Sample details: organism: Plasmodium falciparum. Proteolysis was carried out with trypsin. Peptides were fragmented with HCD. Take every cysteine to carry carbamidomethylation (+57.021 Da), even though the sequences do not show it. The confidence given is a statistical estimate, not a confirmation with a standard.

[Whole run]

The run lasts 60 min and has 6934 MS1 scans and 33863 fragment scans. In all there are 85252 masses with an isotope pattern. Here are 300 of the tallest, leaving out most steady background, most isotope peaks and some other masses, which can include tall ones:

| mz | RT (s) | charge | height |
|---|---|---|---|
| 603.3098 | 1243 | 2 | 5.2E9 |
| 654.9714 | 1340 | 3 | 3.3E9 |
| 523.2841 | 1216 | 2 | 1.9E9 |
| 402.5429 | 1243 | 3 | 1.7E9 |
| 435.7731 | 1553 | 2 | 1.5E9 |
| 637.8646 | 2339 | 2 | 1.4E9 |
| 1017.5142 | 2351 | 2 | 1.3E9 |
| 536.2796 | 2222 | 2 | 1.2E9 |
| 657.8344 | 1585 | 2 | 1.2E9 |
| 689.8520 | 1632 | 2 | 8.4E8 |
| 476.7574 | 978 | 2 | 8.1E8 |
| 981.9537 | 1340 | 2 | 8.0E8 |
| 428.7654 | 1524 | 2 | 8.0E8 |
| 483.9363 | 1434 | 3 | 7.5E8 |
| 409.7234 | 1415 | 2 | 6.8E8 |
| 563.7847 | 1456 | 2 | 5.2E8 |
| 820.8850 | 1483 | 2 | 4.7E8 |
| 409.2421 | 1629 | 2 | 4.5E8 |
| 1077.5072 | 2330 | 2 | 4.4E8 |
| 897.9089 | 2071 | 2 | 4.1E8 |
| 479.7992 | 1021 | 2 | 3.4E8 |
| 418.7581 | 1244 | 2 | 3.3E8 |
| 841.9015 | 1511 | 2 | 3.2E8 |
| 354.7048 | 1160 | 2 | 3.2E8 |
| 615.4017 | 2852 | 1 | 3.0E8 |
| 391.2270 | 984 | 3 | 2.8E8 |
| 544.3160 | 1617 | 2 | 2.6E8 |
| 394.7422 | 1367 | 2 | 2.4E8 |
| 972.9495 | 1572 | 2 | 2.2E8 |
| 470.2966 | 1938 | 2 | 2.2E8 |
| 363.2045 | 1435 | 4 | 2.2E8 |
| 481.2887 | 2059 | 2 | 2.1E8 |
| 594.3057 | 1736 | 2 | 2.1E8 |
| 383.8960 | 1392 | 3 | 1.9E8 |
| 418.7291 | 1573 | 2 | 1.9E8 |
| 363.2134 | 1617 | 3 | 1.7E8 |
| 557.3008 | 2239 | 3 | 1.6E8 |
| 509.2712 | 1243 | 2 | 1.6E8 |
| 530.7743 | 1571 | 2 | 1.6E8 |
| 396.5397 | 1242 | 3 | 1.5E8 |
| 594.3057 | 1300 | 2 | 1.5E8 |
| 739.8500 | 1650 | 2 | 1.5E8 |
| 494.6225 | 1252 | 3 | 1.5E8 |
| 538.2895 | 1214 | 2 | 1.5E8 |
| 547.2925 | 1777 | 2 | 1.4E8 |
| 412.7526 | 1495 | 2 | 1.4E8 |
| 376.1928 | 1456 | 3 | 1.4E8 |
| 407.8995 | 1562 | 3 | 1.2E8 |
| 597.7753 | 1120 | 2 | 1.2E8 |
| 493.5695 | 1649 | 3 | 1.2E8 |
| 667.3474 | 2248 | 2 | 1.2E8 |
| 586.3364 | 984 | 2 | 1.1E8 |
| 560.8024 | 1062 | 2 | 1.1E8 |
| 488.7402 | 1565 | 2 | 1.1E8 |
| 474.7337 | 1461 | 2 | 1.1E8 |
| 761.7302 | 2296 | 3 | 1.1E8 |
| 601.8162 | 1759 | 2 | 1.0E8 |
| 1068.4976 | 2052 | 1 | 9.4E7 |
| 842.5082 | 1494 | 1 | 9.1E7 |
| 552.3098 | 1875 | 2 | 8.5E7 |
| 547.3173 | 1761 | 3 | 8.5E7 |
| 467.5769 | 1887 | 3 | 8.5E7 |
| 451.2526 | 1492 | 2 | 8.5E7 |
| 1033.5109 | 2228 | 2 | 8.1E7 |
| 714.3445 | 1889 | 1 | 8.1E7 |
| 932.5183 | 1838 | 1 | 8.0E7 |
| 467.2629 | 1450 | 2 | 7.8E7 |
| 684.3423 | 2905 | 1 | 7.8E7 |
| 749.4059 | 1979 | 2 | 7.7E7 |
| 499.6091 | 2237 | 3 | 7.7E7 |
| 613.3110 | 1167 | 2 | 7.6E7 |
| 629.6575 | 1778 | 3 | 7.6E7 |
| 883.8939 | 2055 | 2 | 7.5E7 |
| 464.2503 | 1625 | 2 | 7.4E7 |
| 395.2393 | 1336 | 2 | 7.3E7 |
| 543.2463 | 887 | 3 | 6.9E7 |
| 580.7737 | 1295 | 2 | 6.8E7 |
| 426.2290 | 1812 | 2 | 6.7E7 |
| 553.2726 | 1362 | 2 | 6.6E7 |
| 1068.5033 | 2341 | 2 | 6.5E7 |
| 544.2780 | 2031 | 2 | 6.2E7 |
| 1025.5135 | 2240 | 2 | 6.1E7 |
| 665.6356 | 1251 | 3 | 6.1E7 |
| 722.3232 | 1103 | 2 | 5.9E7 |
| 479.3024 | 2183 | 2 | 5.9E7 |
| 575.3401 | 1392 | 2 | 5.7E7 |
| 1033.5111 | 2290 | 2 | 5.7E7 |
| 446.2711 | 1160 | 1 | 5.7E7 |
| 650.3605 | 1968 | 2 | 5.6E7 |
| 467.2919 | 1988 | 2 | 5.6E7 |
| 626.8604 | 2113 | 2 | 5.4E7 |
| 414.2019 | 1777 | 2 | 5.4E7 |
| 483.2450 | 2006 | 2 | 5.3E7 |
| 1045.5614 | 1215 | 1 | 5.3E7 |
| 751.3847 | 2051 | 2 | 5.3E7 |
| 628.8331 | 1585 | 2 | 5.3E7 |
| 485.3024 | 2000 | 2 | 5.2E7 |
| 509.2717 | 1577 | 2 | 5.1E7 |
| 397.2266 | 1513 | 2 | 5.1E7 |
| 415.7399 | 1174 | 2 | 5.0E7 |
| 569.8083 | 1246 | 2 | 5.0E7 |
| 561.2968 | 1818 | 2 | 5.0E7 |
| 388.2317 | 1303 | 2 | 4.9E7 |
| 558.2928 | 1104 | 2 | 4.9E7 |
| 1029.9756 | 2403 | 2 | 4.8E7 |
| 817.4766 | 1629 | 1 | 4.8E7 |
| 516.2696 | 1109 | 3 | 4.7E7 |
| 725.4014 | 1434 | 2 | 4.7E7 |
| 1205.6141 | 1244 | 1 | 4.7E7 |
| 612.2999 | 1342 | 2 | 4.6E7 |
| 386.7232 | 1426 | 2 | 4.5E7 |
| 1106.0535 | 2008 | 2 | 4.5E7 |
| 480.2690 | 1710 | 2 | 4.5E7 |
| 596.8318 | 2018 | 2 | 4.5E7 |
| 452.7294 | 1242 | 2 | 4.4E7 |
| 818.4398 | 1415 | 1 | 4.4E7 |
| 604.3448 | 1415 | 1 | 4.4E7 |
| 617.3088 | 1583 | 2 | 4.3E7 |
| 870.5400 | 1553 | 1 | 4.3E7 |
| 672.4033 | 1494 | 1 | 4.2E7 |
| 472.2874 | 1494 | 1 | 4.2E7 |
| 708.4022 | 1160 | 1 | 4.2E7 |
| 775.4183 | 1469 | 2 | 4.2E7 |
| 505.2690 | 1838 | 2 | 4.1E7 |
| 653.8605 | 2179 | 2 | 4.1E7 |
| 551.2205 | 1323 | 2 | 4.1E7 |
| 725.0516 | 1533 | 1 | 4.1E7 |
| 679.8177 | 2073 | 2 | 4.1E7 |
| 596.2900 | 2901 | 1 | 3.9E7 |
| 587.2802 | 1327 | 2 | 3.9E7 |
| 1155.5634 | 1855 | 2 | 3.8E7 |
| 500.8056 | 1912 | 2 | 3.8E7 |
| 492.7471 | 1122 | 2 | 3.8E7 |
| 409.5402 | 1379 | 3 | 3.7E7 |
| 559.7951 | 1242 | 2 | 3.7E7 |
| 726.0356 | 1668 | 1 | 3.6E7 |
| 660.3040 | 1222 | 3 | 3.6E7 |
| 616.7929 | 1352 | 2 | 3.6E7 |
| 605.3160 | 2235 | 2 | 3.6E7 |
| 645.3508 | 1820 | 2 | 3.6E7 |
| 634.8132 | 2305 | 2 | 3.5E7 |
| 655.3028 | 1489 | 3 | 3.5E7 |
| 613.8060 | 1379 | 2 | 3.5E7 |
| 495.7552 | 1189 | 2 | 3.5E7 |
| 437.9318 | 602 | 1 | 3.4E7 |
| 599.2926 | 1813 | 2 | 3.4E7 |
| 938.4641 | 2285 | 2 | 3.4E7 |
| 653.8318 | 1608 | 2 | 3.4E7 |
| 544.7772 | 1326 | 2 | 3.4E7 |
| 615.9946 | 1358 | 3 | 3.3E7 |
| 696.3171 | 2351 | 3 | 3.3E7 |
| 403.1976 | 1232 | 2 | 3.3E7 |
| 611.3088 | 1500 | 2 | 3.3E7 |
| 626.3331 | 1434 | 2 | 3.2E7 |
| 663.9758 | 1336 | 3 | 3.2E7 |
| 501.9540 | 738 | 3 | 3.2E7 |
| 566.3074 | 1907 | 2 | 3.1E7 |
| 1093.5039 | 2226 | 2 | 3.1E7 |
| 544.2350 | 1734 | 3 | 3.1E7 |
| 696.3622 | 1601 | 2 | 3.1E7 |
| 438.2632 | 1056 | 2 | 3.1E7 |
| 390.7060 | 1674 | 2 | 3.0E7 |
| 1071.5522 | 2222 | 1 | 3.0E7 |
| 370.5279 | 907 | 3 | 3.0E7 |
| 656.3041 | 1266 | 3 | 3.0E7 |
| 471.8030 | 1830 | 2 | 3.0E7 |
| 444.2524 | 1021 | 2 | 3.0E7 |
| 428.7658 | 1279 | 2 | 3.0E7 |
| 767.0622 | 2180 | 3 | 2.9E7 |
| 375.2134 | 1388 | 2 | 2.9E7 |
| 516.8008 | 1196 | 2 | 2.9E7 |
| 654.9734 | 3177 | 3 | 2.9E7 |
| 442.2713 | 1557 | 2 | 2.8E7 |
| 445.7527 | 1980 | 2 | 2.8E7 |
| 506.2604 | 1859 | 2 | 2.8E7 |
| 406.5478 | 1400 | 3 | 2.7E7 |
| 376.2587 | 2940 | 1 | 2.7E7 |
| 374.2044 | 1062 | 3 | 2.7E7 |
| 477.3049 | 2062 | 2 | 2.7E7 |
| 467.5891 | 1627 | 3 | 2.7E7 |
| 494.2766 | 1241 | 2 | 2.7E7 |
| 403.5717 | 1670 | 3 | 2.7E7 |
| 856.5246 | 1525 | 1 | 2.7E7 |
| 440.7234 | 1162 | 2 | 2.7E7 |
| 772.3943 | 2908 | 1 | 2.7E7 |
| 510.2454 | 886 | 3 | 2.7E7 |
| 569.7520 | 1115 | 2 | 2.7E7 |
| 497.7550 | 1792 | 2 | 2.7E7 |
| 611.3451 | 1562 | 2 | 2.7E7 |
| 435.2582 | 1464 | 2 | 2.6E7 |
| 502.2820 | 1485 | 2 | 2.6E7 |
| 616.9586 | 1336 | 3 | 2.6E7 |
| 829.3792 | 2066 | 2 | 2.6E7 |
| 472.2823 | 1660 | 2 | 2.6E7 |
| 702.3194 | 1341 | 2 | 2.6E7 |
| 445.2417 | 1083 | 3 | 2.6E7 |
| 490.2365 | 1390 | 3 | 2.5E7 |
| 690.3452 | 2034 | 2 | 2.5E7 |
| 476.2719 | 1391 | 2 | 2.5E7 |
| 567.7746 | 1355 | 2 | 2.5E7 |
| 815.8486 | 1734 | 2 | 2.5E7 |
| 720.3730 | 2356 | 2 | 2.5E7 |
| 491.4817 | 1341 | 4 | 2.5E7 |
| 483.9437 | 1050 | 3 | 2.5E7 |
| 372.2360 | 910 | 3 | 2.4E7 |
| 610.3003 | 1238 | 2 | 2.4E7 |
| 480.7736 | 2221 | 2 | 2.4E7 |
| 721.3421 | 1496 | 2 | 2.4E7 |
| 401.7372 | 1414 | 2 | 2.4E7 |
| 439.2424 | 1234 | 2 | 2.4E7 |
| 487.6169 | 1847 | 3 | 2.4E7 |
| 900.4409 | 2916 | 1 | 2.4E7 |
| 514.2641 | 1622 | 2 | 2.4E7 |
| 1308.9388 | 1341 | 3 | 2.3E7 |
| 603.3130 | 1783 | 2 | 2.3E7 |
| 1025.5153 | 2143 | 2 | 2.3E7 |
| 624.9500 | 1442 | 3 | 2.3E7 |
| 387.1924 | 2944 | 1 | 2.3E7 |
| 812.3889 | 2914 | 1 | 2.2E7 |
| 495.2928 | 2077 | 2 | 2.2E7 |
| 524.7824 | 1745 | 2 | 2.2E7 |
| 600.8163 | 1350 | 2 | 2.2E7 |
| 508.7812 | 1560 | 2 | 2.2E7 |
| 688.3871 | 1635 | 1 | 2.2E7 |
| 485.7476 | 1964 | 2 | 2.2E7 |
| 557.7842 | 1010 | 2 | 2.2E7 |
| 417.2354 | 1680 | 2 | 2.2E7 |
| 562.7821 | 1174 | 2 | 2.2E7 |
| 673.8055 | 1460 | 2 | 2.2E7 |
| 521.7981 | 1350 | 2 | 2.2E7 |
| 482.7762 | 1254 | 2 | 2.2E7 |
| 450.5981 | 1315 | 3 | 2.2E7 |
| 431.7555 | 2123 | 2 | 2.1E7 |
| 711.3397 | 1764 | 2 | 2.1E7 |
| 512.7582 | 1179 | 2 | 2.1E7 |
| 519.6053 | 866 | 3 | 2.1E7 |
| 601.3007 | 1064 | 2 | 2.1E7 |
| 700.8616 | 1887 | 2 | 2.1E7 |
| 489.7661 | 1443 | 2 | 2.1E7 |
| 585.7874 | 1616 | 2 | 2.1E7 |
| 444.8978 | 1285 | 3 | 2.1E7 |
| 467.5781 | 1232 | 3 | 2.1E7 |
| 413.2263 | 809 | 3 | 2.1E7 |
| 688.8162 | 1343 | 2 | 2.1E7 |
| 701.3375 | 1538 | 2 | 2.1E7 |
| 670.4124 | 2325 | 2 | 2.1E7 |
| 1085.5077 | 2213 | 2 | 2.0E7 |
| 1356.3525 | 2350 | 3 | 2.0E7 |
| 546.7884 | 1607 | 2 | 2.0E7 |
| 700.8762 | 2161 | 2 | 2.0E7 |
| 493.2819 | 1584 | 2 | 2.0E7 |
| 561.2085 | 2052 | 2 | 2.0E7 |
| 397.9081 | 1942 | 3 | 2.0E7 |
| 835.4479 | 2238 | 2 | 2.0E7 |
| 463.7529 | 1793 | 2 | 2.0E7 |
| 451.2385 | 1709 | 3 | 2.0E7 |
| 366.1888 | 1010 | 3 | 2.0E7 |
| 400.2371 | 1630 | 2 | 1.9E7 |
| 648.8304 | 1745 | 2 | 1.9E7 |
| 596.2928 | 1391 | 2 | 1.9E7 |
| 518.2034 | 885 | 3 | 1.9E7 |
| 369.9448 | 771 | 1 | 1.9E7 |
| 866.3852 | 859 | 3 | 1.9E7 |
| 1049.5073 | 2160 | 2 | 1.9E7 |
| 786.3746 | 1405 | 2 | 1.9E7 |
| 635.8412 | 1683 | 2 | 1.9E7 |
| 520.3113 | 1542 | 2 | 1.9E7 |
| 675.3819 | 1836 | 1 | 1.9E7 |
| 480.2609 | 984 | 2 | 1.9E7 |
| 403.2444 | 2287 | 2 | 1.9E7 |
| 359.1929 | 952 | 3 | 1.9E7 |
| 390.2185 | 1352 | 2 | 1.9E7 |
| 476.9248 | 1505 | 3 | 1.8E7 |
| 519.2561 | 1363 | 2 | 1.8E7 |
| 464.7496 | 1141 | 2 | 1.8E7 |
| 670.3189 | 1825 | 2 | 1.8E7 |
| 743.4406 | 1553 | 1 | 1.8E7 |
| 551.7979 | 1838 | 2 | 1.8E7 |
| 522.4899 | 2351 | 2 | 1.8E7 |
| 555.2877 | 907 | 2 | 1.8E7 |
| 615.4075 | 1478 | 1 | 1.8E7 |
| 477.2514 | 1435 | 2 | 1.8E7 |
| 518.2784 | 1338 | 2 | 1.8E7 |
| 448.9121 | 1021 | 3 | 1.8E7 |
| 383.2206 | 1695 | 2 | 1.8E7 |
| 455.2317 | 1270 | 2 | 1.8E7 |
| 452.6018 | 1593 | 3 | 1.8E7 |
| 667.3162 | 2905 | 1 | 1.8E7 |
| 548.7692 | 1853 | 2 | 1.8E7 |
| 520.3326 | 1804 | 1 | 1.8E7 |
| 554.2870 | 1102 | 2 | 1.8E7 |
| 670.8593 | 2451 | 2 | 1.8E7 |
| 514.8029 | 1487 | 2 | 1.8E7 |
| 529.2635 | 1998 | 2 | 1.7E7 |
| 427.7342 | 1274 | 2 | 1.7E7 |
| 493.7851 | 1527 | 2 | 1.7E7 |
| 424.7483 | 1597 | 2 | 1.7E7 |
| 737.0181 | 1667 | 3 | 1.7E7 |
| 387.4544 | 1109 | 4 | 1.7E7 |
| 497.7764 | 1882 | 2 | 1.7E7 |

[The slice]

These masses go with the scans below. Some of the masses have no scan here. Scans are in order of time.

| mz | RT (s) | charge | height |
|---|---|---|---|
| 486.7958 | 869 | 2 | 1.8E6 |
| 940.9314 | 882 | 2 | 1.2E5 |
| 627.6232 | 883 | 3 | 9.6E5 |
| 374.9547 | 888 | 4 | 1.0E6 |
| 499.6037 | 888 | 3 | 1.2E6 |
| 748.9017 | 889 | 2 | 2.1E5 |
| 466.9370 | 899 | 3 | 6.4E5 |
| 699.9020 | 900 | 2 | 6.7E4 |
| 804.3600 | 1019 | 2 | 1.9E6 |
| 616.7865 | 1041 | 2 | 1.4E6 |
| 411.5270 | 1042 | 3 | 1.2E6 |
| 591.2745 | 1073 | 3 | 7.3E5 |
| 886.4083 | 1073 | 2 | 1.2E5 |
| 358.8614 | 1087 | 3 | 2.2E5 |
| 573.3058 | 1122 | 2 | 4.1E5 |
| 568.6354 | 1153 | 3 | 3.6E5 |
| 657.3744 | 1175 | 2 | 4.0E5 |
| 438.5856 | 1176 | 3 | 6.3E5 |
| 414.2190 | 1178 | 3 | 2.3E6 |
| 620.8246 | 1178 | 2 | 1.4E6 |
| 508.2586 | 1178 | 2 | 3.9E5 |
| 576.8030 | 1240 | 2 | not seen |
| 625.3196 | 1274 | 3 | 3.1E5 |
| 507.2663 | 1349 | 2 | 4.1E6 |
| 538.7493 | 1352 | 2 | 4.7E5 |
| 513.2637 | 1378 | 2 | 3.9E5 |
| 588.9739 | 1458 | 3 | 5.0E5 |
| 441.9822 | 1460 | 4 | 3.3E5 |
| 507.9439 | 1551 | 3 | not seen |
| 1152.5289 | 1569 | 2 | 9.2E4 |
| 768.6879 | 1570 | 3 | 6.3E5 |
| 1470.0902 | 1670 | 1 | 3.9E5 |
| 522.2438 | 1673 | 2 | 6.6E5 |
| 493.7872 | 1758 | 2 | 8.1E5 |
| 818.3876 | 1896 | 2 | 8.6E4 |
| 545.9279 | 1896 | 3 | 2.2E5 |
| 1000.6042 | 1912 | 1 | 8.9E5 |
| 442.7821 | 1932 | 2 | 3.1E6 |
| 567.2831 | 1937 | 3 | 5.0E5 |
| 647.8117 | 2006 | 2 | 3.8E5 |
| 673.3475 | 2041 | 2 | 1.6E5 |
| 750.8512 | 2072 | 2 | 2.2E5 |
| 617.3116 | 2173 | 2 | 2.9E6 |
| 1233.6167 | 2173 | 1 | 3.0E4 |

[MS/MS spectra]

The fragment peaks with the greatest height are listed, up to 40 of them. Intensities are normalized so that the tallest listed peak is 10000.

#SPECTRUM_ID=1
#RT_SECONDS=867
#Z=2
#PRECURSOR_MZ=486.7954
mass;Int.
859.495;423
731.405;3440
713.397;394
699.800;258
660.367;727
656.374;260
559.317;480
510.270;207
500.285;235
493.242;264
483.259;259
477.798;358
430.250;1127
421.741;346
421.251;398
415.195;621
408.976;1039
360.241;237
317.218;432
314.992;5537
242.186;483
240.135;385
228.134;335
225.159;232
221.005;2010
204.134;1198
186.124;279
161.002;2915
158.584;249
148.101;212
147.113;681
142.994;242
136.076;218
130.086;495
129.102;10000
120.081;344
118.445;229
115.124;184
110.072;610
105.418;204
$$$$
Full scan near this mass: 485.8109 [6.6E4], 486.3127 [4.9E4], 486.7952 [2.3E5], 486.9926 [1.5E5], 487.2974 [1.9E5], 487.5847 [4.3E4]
Marked peaks:
147.113: y_1
204.134: y_2
317.218: y_3
559.317: y_6
660.367: y_7
731.405: y_8
859.495: y_9
430.250: y_9(2+)
242.186: b_2
656.374: b_7
129.102: y_1-18
130.086: y_1-17
186.124: y_2-18
713.397: y_8-18
421.251: y_9-18(2+)
421.741: y_9-17(2+)
225.159: b_2-17
What it could be: {"IKATGNAIGK": "secure, 99%"}

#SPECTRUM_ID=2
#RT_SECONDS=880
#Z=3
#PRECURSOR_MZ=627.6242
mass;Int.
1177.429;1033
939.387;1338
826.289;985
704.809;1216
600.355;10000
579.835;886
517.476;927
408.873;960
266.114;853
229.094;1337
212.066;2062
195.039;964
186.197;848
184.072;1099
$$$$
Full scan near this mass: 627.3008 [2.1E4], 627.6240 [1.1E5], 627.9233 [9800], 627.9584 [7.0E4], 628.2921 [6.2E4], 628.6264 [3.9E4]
Marked peaks:
600.355: y_5
229.094: b_2
704.809: y_12-17(2+)
212.066: b_2-17
What it could be: {"NNNLNDTHNEDPPMKK": "uncertain, 60%"}

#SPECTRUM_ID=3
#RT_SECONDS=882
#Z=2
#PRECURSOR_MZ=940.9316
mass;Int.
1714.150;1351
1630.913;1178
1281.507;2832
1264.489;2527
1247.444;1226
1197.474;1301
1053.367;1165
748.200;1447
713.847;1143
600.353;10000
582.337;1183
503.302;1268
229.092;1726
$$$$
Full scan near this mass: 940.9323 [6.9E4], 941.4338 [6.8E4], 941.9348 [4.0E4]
Marked peaks:
503.302: y_4
600.353: y_5
229.092: b_2
1281.507: b_11
1264.489: b_11-17
What it could be: {"NNNLNDTHNEDPPMKK": "uncertain, 60%"}

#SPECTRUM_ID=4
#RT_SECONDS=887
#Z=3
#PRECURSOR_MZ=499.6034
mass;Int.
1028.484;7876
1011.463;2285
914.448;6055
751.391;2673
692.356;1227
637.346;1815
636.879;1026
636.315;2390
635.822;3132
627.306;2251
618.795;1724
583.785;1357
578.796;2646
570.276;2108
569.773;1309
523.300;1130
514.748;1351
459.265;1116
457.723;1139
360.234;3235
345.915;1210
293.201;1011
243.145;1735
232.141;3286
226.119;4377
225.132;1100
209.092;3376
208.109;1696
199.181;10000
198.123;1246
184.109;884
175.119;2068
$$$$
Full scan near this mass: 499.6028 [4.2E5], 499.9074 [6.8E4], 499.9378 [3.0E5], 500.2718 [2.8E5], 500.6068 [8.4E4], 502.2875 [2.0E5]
Marked peaks:
175.119: y_1
232.141: y_2
360.234: y_3
523.300: y_4
637.346: y_5
751.391: y_6
914.448: y_7
457.723: y_7(2+)
1028.484: y_8
514.748: y_8(2+)
578.796: y_9(2+)
635.822: y_10(2+)
692.356: y_11(2+)
1011.463: y_8-17
570.276: y_9-17(2+)
627.306: y_10-17(2+)
199.181: a_2
243.145: internal NK
What it could be: {"LINKNYNNYKGR": "secure, 99%"}

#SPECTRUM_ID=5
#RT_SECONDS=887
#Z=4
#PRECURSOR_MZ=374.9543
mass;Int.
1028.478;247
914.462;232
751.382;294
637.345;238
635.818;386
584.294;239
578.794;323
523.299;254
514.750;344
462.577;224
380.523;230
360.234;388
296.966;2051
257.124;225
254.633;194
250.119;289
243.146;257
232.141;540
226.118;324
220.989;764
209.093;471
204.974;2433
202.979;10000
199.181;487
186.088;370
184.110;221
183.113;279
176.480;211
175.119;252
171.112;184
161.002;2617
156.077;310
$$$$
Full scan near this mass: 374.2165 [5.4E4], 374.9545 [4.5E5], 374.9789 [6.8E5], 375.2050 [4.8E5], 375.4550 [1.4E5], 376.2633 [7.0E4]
Same neutral mass as scan 4, at another charge and at about the same time. Recurring here: that scan's y_4, y_5, y_6, y_7, y_8, y_8(2+), y_9(2+) and y_10(2+).
Marked peaks:
175.119: y_1
232.141: y_2
360.234: y_3
523.299: y_4
637.345: y_5
751.382: y_6
914.462: y_7
1028.478: y_8
514.750: y_8(2+)
578.794: y_9(2+)
635.818: y_10(2+)
199.181: a_2
What it could be: {"LINKNYNNYKGR": "secure, 99%"}

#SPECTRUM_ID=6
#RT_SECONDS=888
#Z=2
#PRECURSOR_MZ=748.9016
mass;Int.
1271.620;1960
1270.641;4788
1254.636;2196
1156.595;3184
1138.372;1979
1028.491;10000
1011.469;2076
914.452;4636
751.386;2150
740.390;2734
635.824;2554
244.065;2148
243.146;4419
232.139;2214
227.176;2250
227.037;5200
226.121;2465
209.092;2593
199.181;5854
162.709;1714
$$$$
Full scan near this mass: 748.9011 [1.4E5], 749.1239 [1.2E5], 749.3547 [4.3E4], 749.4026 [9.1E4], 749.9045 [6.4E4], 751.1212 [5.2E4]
Same neutral mass as scan 4, at another charge and at about the same time. Shared peaks include that scan's y_2, y_6, y_7, y_8 and y_10(2+).
Marked peaks:
232.139: y_2
751.386: y_6
914.452: y_7
1028.491: y_8
1156.595: y_9
1270.641: y_10
635.824: y_10(2+)
227.176: b_2
1011.469: y_8-17
199.181: a_2
740.390: precursor-17(2+)
243.146: internal NK
What it could be: {"LINKNYNNYKGR": "secure, 99%"}

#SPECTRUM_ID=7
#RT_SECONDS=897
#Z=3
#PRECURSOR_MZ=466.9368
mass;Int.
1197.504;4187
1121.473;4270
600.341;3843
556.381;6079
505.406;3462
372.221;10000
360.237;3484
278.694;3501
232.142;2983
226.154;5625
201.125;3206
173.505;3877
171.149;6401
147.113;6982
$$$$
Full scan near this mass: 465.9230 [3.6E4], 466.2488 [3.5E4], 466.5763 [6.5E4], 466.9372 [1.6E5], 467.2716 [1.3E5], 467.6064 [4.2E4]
Marked peaks:
147.113: y_1
556.381: y_5
278.694: y_5(2+)
372.221: b_4
600.341: b_6
226.154: internal PK
What it could be: {"SGKVVEENPKAIK": "probable, 85%"}

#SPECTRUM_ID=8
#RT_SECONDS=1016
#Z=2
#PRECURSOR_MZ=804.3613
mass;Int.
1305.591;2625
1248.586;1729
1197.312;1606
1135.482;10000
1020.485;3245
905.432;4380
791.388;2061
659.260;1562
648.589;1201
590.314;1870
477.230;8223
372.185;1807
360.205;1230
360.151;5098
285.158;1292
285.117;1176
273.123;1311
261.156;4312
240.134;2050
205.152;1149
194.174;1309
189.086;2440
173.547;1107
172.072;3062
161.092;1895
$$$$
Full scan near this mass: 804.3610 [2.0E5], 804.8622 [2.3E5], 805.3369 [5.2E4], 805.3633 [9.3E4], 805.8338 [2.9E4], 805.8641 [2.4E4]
Marked peaks:
261.156: y_2
477.230: y_4
590.314: y_5
791.388: y_7
905.432: y_8
1135.482: y_10
1305.591: y_12
189.086: b_2
360.151: b_4
372.185: y_3-18
285.117: b_3-18
161.092: a_2
172.072: internal NG
285.158: internal NGI
What it could be: {"STNGIDDNSNISENK": "secure, 99%"}

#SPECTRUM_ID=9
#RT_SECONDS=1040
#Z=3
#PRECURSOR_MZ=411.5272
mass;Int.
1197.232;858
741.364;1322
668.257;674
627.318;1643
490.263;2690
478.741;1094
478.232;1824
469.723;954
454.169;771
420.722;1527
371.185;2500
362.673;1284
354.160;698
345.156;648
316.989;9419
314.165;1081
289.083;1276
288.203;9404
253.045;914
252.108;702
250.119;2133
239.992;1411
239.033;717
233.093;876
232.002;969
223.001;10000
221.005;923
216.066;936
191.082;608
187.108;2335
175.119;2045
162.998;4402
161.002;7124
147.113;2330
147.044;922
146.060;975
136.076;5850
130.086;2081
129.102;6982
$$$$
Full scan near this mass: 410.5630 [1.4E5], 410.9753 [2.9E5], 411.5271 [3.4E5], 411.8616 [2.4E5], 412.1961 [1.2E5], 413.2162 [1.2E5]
Marked peaks:
175.119: y_1
288.203: y_2
490.263: y_4
627.318: y_5
314.165: y_5(2+)
741.364: y_6
371.185: y_6(2+)
420.722: y_7(2+)
478.232: y_8(2+)
362.673: y_6-17(2+)
469.723: y_8-17(2+)
250.119: a_2
454.169: internal NHSD
136.076: imm. Y
What it could be: {"NYDVNHSDLR": "secure, 99%"}

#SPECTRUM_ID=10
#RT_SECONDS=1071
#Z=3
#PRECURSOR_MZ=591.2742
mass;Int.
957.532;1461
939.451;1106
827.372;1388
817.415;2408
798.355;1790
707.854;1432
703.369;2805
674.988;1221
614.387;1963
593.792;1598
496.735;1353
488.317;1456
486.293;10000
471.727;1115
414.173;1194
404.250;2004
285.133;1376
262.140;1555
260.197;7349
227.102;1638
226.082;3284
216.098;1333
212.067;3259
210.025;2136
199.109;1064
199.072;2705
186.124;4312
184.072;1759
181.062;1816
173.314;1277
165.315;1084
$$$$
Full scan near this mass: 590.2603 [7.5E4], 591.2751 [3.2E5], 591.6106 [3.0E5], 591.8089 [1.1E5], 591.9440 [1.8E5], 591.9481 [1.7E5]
Marked peaks:
260.197: y_2
486.293: y_4
614.387: y_5
957.532: y_8
593.792: y_10(2+)
707.854: y_12(2+)
226.082: b_2-18
216.098: a_2
199.109: internal PE-28
227.102: internal PE
What it could be: {"ENNNNNDDEVKPELK": "probable, 90%"}

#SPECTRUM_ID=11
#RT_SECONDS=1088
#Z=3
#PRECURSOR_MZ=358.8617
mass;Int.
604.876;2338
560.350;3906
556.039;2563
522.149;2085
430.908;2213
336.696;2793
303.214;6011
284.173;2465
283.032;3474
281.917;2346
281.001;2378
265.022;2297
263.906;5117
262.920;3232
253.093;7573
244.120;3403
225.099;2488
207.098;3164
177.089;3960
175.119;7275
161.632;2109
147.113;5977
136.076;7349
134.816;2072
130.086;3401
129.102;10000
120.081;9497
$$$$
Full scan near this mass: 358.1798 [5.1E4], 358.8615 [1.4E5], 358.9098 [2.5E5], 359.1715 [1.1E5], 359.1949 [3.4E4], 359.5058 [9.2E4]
Marked peaks: no ion series assigned
What it could be: unidentified

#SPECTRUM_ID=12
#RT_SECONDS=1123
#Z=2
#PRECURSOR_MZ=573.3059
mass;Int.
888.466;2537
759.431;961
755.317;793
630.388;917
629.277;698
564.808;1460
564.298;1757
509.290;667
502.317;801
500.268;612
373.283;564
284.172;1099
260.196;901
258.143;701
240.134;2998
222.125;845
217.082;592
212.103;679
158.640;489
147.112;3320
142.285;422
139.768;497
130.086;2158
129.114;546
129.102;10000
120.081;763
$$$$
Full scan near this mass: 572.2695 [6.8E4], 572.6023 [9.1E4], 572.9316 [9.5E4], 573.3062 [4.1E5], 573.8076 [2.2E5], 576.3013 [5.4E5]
Marked peaks:
147.112: y_1
260.196: y_2
373.283: y_3
502.317: y_4
630.388: y_5
759.431: y_6
888.466: y_7
258.143: b_2
129.102: y_1-18
130.086: y_1-17
500.268: y_8-17(2+)
240.134: b_2-18
755.317: b_6-18
564.298: precursor-18(2+)
What it could be: {"EKEEQELLK": "secure, 99%"}

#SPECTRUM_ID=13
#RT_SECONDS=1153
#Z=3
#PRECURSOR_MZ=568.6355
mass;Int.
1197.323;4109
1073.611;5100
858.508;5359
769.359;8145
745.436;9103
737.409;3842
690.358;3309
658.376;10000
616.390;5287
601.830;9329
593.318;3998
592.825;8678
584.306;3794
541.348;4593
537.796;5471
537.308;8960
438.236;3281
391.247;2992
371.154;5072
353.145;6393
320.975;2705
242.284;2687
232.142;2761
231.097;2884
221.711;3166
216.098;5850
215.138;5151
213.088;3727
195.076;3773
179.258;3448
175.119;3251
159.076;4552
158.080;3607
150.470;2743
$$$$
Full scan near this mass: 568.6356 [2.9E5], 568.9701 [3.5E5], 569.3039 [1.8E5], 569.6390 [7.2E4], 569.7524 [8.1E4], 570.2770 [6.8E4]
Marked peaks:
616.390: y_5
745.436: y_6
858.508: y_7
1073.611: y_9
537.308: y_9(2+)
601.830: y_10(2+)
658.376: y_11(2+)
737.409: y_13(2+)
231.097: b_2
592.825: y_10-18(2+)
593.318: y_10-17(2+)
213.088: b_2-18
371.154: b_4-18
159.076: internal TG
215.138: internal TL
216.098: internal SQ
What it could be: {"ETGTLESQLEANKRK": "secure, 99%"}

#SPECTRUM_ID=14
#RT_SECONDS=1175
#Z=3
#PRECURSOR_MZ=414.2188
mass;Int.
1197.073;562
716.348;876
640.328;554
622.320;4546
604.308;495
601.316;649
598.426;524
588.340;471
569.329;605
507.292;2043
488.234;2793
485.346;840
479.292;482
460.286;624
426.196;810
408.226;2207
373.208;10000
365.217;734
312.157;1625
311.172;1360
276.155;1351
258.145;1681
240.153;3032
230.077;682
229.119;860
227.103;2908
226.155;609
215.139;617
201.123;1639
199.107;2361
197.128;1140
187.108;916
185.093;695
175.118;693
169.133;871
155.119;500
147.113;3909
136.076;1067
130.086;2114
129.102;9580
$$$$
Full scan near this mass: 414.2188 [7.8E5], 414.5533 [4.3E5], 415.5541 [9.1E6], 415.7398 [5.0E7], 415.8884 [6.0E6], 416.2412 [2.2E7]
Marked peaks:
147.113: y_1
276.155: y_2
373.208: y_3
187.108: y_3(2+)
488.234: y_4
601.316: y_5
716.348: y_6
640.328: b_6
129.102: y_1-18
130.086: y_1-17
258.145: y_2-18
311.172: b_3-18
312.157: b_3-17
408.226: b_4-18
507.292: b_5-18
622.320: b_6-18
169.133: internal PV-28
197.128: internal PV
199.107: internal PE-28
201.123: internal DI-28
226.155: internal KP
227.103: internal PE
229.119: internal DI
What it could be: {"EAKPVDIDPEK": "secure, 99%"}

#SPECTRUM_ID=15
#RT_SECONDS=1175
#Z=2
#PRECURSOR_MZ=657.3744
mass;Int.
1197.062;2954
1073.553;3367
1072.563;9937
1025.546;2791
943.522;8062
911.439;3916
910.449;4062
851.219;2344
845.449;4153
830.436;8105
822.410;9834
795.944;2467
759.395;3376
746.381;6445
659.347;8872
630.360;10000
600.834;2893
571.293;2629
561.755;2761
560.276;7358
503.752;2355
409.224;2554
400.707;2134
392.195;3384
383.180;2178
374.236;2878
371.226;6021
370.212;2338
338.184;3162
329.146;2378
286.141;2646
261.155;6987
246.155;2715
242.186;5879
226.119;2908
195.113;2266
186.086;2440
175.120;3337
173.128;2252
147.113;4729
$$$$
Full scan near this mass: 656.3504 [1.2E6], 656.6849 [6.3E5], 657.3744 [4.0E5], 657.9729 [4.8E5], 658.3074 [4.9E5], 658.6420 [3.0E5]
Marked peaks:
147.113: y_1
261.155: y_2
374.236: y_3
630.360: y_5
759.395: y_6
830.436: y_7
943.522: y_8
1072.563: y_9
600.834: y_10(2+)
242.186: b_2
371.226: b_3
329.146: internal AEQ
What it could be: {"LKELAEQQLNK": "secure, 99%"}

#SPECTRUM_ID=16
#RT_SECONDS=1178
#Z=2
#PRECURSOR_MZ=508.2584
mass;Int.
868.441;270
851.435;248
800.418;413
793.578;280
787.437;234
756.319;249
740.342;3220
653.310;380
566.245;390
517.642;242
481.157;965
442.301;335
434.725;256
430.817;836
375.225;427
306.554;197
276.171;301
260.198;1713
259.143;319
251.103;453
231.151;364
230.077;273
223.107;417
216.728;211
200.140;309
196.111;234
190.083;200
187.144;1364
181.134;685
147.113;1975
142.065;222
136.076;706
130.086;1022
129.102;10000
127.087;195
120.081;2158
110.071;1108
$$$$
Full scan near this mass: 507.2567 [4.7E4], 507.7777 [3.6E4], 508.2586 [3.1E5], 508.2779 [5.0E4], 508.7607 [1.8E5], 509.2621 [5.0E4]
Marked peaks:
147.113: y_1
260.198: y_2
375.225: y_3
653.310: y_5
740.342: y_6
868.441: y_7
434.725: y_7(2+)
276.171: b_2
756.319: b_6
129.102: y_1-18
130.086: y_1-17
259.143: b_2-17
481.157: internal SYDD
120.081: imm. F
136.076: imm. Y
What it could be: {"FKSYDDLK": "secure, 99%"}

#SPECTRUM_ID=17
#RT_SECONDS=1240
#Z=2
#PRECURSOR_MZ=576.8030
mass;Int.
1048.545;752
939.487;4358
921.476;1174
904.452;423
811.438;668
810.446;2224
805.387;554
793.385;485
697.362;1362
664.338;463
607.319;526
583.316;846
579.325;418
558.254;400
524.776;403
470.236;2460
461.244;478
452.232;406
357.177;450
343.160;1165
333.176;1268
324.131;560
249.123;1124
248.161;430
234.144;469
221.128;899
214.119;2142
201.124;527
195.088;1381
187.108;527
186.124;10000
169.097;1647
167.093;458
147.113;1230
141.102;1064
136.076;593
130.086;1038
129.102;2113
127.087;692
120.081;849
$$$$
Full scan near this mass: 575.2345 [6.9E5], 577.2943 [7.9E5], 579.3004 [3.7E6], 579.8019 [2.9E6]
Marked peaks:
147.113: y_1
333.176: y_3
470.236: y_4
583.316: y_5
697.362: y_6
810.446: y_7
939.487: y_8
214.119: b_2
343.160: b_3
129.102: y_1-18
130.086: y_1-17
921.476: y_8-18
461.244: y_8-18(2+)
186.124: a_2
167.093: internal HG-28
195.088: internal HG
324.131: internal HGE
357.177: internal ELN
What it could be: {"NVELNIHGEK": "secure, 99%"}

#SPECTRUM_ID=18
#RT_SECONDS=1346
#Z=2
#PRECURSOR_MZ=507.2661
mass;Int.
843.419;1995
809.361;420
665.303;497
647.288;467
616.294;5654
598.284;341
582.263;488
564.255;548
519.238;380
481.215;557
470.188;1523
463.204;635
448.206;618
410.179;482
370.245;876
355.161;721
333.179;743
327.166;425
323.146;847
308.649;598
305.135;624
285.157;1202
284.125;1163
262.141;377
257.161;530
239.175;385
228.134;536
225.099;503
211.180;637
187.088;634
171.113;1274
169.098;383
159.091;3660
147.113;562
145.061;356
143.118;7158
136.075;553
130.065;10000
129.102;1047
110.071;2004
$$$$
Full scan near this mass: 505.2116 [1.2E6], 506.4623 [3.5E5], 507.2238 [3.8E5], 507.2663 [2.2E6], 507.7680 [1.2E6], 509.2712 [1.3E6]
Marked peaks:
147.113: y_1
262.141: y_2
333.179: y_3
448.206: y_4
519.238: y_5
616.294: y_6
308.649: y_6(2+)
843.419: y_9
171.113: b_2
228.134: b_3
285.157: b_4
129.102: y_1-18
598.284: y_6-18
143.118: a_2
257.161: a_4
169.098: internal PA
284.125: internal PAD
355.161: internal PADA
470.188: internal PADAD
What it could be: {"GIGGIPADADK": "secure, 99%"}

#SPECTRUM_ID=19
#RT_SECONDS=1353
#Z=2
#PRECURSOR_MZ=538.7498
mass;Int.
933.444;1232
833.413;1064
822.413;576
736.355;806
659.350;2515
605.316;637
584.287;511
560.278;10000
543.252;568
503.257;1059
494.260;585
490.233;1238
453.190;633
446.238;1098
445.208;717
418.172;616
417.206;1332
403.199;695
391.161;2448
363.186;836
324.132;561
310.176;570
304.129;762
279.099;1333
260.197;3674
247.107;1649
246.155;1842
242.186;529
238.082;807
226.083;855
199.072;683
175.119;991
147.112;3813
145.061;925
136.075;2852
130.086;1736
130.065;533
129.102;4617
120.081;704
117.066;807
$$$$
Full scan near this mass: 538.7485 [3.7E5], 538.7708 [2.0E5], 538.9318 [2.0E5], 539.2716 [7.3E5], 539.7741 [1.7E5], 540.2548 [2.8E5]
Marked peaks:
147.112: y_1
363.186: y_3
605.316: y_5
736.355: y_6
833.413: y_7
417.206: y_7(2+)
129.102: y_1-18
130.086: y_1-17
226.083: b_2-18
What it could be: {"ENPMEITDK": "secure, 99%"}

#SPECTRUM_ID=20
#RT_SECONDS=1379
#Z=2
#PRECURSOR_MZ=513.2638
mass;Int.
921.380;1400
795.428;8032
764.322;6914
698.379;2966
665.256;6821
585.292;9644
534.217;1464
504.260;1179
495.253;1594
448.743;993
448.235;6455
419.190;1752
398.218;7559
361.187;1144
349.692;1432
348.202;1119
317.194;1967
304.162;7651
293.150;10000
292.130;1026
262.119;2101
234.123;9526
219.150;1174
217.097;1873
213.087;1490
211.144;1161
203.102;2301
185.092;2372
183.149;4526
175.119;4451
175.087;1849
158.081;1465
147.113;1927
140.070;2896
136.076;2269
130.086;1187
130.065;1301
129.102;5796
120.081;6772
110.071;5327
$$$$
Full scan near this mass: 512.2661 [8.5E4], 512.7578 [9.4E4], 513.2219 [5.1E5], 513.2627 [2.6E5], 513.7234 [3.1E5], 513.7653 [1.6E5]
Marked peaks:
175.119: y_1
317.194: y_3
448.235: y_4
585.292: y_5
293.150: y_5(2+)
698.379: y_6
349.692: y_6(2+)
795.428: y_7
398.218: y_7(2+)
448.743: y_8(2+)
213.087: b_2-18
203.102: a_2
504.260: precursor-18(2+)
183.149: internal PL-28
211.144: internal PL
348.202: internal PLH
110.071: imm. H
What it could be: {"ETPLHMAAR": "secure, 99%"}

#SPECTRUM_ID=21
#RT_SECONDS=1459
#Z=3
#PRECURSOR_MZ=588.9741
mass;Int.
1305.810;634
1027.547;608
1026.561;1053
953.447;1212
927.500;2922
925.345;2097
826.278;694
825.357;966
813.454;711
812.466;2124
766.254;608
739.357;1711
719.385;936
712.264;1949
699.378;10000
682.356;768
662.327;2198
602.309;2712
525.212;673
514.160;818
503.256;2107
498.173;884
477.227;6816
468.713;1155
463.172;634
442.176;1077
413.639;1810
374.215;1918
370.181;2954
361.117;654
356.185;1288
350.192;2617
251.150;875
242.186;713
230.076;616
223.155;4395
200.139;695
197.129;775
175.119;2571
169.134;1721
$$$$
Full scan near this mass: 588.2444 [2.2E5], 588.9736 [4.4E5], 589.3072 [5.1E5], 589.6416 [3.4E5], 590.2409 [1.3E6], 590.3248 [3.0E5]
Marked peaks:
175.119: y_1
374.215: y_3
503.256: y_4
699.378: y_6
350.192: y_6(2+)
812.466: y_7
927.500: y_8
1026.561: y_9
682.356: y_12(2+)
242.186: b_2
739.357: b_6
370.181: b_6(2+)
953.447: b_8
477.227: b_8(2+)
468.713: b_8-17(2+)
169.134: internal PV-28
197.129: internal PV
361.117: internal CAE
498.173: internal CAEH
What it could be: {"KICAEHVDIPVEAQR": "secure, 99%"}

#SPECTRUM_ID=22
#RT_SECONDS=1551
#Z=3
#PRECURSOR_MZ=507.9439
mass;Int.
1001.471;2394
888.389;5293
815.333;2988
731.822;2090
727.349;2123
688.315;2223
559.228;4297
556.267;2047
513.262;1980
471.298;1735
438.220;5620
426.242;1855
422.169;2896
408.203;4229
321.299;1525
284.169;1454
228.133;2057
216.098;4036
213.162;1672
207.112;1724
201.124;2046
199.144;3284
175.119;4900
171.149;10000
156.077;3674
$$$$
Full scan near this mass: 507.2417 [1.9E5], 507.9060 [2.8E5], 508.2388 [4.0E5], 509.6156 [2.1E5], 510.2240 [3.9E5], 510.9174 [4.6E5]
Marked peaks: no ion series assigned
What it could be: none found

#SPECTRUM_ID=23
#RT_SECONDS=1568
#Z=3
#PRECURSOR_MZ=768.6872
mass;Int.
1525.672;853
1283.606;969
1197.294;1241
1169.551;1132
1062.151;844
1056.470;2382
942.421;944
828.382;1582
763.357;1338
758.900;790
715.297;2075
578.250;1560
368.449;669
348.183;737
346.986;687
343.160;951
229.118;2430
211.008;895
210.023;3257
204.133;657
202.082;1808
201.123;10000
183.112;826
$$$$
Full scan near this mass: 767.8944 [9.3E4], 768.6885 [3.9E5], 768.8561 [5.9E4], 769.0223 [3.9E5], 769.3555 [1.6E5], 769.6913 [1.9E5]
Marked peaks:
348.183: y_3
578.250: y_5
715.297: y_6
828.382: y_7
942.421: y_8
1056.470: y_9
1169.551: y_10
1283.606: y_11
1525.672: y_13
763.357: y_13(2+)
229.118: b_2
343.160: b_3
201.123: a_2
202.082: internal NS
What it could be: {"DINSTTFNQNINNLHDDSNK": "secure, 99%"}

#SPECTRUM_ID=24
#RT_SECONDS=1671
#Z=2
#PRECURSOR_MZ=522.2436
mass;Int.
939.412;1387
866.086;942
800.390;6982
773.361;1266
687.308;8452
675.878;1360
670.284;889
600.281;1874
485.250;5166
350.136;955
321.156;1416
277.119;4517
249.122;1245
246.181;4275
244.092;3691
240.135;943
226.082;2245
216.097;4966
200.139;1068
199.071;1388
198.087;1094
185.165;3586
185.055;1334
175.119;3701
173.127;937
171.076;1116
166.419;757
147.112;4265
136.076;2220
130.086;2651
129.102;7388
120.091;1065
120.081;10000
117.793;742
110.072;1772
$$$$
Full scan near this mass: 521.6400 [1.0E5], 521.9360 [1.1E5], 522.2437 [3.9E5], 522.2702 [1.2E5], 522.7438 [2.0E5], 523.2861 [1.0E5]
Marked peaks:
175.119: y_1
485.250: y_3
600.281: y_4
687.308: y_5
800.390: y_6
244.092: b_2
321.156: y_2-17
670.284: y_5-17
226.082: b_2-18
216.097: a_2
350.136: internal SDF
120.081: imm. F
136.076: imm. Y
What it could be: {"NELSDFYR": "secure, 99%"}

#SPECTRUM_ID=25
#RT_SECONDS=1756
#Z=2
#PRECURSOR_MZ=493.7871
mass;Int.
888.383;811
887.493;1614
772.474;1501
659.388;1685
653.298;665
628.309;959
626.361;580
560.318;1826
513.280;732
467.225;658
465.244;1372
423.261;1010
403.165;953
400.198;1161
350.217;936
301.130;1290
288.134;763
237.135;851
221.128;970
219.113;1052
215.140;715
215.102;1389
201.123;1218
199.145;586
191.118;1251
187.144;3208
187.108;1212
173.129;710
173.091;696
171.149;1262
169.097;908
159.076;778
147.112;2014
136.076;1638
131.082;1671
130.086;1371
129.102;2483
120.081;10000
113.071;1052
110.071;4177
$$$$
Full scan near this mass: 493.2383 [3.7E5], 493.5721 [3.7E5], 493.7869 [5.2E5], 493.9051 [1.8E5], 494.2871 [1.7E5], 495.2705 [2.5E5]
Marked peaks:
147.112: y_1
423.261: y_3
560.318: y_4
659.388: y_5
772.474: y_6
887.493: y_7
215.102: b_2
129.102: y_1-18
130.086: y_1-17
187.108: a_2
350.217: internal IVH
400.198: internal VHY
465.244: internal DIVH
513.280: internal IVHY
110.071: imm. H
136.076: imm. Y
What it could be: {"VDIVHYLK": "secure, 99%"}

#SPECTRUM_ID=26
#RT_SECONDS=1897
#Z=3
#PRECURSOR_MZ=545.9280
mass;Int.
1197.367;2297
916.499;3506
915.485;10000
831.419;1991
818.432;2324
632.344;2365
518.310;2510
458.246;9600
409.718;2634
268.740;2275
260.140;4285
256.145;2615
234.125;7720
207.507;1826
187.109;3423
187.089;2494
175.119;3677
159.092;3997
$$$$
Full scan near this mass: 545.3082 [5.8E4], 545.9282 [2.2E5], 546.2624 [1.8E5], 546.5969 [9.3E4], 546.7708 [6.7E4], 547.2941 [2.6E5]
Marked peaks:
175.119: y_1
518.310: y_4
632.344: y_5
818.432: y_6
409.718: y_6(2+)
915.485: y_7
458.246: y_7(2+)
234.125: a_2
159.092: imm. W
What it could be: {"NFTWGDPWNKNTR": "probable, 90%"}

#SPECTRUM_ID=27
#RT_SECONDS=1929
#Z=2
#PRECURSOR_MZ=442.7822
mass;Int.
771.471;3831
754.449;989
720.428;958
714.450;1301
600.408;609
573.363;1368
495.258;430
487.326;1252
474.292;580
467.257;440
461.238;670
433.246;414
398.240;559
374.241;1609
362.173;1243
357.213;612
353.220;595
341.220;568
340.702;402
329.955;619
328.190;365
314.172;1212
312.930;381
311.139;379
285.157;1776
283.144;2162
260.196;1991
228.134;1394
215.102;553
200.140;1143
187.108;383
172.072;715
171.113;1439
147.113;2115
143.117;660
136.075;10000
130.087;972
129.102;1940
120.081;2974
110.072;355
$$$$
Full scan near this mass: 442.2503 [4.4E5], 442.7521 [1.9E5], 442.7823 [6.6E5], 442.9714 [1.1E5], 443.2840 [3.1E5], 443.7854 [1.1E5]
Marked peaks:
147.113: y_1
260.196: y_2
374.241: y_3
487.326: y_4
600.408: y_5
714.450: y_6
771.471: y_7
171.113: b_2
285.157: b_3
398.240: b_4
129.102: y_1-18
130.087: y_1-17
357.213: y_3-17
754.449: y_7-17
143.117: a_2
341.220: internal NLL
What it could be: {"IGNLLNIK": "favoured, 75%", "LGNLNLIK": "outside chance, 20%"}
The evidence is split between these peptides.

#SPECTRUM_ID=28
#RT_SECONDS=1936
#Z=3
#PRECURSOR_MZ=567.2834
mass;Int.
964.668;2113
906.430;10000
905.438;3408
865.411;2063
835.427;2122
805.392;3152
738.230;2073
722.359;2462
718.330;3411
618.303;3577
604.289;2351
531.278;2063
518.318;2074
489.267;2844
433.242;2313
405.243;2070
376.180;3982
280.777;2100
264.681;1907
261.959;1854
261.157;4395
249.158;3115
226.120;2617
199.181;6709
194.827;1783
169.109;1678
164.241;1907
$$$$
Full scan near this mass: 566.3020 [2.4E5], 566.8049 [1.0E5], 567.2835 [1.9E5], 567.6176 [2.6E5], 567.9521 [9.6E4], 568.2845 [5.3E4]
Marked peaks:
261.157: y_2
376.180: y_3
489.267: y_4
604.289: y_5
718.330: y_6
865.411: y_7
405.243: b_3
835.427: b_7
What it could be: {"IKYIMGEFNDLDNK": "secure, 99%"}

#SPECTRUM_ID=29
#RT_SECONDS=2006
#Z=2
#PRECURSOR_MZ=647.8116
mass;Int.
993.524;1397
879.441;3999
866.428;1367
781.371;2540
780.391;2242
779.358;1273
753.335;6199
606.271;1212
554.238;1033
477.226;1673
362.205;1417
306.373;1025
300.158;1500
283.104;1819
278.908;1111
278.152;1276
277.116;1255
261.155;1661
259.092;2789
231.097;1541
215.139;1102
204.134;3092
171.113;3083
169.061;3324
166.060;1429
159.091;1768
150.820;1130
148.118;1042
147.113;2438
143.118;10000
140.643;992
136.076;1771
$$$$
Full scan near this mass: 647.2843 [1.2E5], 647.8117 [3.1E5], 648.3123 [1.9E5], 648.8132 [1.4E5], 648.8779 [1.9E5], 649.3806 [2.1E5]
Marked peaks:
147.113: y_1
261.155: y_2
362.205: y_3
477.226: y_4
606.271: y_5
753.335: y_6
866.428: y_7
171.113: b_2
300.158: b_3
554.238: y_9-17(2+)
143.118: a_2
231.097: internal EE-28
259.092: internal EE
277.116: internal FE
What it could be: {"GIEEIFEDTNK": "secure, 99%"}

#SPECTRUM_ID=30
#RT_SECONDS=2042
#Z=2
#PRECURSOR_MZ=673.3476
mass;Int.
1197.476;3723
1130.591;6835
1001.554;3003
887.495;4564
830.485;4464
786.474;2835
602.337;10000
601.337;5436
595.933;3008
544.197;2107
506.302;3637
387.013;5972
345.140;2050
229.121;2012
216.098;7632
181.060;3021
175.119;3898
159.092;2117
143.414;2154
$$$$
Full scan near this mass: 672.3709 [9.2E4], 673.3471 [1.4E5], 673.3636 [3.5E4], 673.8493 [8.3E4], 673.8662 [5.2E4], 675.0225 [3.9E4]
Marked peaks:
175.119: y_1
506.302: y_4
830.485: y_7
887.495: y_8
1001.554: y_9
1130.591: y_10
216.098: b_2
345.140: b_3
What it could be: {"SQENGPNIFALR": "secure, 99%"}

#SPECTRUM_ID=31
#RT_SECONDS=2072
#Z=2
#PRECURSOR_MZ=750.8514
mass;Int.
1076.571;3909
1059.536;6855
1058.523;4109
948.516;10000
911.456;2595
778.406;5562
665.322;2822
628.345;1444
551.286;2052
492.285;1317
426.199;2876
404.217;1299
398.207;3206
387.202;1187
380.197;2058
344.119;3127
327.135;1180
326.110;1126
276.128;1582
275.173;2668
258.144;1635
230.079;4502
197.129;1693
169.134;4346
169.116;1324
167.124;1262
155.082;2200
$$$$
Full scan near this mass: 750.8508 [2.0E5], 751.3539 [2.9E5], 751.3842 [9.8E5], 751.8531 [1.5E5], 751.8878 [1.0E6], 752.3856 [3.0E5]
Marked peaks:
911.456: y_8
1058.523: y_9
230.079: b_2
344.119: b_3
326.110: b_3-18
What it could be: {"NDNVFSSDTNLFK": "probable, 90%"}
Further peaks fit a co-eluting peptide: GDGPVQGIINFEQK, 2+, precursor 751.39. Ions: y_2 275.173, y_3 404.217, b_5 426.199, y_4 551.286, y_5 665.322, y_6 778.406, y_8 948.516, y_9 1076.571

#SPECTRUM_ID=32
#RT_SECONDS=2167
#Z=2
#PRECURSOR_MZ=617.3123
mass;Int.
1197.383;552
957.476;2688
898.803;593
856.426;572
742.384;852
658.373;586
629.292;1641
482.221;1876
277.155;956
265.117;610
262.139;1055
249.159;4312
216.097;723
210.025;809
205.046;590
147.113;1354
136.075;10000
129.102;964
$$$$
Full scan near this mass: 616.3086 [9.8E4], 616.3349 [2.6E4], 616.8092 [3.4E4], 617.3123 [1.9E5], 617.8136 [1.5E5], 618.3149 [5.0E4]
Marked peaks:
147.113: y_1
262.139: y_2
482.221: y_4
629.292: y_5
742.384: y_6
856.426: y_7
957.476: y_8
277.155: b_2
129.102: y_1-18
249.159: a_2
216.097: internal TN
136.075: imm. Y
What it could be: {"YLTNLFGYDK": "secure, 99%"}

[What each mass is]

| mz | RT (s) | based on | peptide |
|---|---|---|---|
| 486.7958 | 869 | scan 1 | IKATGNAIGK |
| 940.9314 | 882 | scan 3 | NNNLNDTHNEDPPMKK (uncertain) |
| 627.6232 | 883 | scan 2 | NNNLNDTHNEDPPMKK (uncertain) |
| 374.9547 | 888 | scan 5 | LINKNYNNYKGR |
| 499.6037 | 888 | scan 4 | LINKNYNNYKGR |
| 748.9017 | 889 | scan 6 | LINKNYNNYKGR |
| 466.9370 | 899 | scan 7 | SGKVVEENPKAIK |
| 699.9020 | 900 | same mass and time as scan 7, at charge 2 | SGKVVEENPKAIK |
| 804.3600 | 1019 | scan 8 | STNGIDDNSNISENK |
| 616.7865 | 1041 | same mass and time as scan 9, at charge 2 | NYDVNHSDLR |
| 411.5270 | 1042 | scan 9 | NYDVNHSDLR |
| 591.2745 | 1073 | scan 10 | ENNNNNDDEVKPELK |
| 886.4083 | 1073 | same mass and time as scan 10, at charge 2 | ENNNNNDDEVKPELK |
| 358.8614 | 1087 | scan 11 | unassigned |
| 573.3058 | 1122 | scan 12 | EKEEQELLK |
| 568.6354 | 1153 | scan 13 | ETGTLESQLEANKRK |
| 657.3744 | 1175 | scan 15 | LKELAEQQLNK |
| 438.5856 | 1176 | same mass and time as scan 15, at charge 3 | LKELAEQQLNK |
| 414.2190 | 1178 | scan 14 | EAKPVDIDPEK |
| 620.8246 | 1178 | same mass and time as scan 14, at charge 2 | EAKPVDIDPEK |
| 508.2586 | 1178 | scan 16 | FKSYDDLK |
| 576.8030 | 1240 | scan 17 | NVELNIHGEK |
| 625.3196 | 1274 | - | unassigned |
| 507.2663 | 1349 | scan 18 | GIGGIPADADK |
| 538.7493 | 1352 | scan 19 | ENPMEITDK |
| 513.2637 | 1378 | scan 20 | ETPLHMAAR |
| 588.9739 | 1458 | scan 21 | KICAEHVDIPVEAQR |
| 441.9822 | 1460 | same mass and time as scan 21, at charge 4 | KICAEHVDIPVEAQR |
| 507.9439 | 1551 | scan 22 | unassigned |
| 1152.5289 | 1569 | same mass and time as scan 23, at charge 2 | DINSTTFNQNINNLHDDSNK |
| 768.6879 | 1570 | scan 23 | DINSTTFNQNINNLHDDSNK |
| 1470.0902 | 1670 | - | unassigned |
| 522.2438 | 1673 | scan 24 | NELSDFYR |
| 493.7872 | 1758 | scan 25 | VDIVHYLK |
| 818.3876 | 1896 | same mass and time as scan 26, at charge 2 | NFTWGDPWNKNTR |
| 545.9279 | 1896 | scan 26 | NFTWGDPWNKNTR |
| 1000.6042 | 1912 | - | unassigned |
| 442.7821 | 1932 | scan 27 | IGNLLNIK (uncertain) |
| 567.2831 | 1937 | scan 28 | IKYIMGEFNDLDNK |
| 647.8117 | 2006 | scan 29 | GIEEIFEDTNK |
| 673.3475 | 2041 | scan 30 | SQENGPNIFALR |
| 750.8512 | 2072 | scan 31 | NDNVFSSDTNLFK |
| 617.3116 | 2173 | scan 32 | YLTNLFGYDK |
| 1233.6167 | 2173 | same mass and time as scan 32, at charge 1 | YLTNLFGYDK |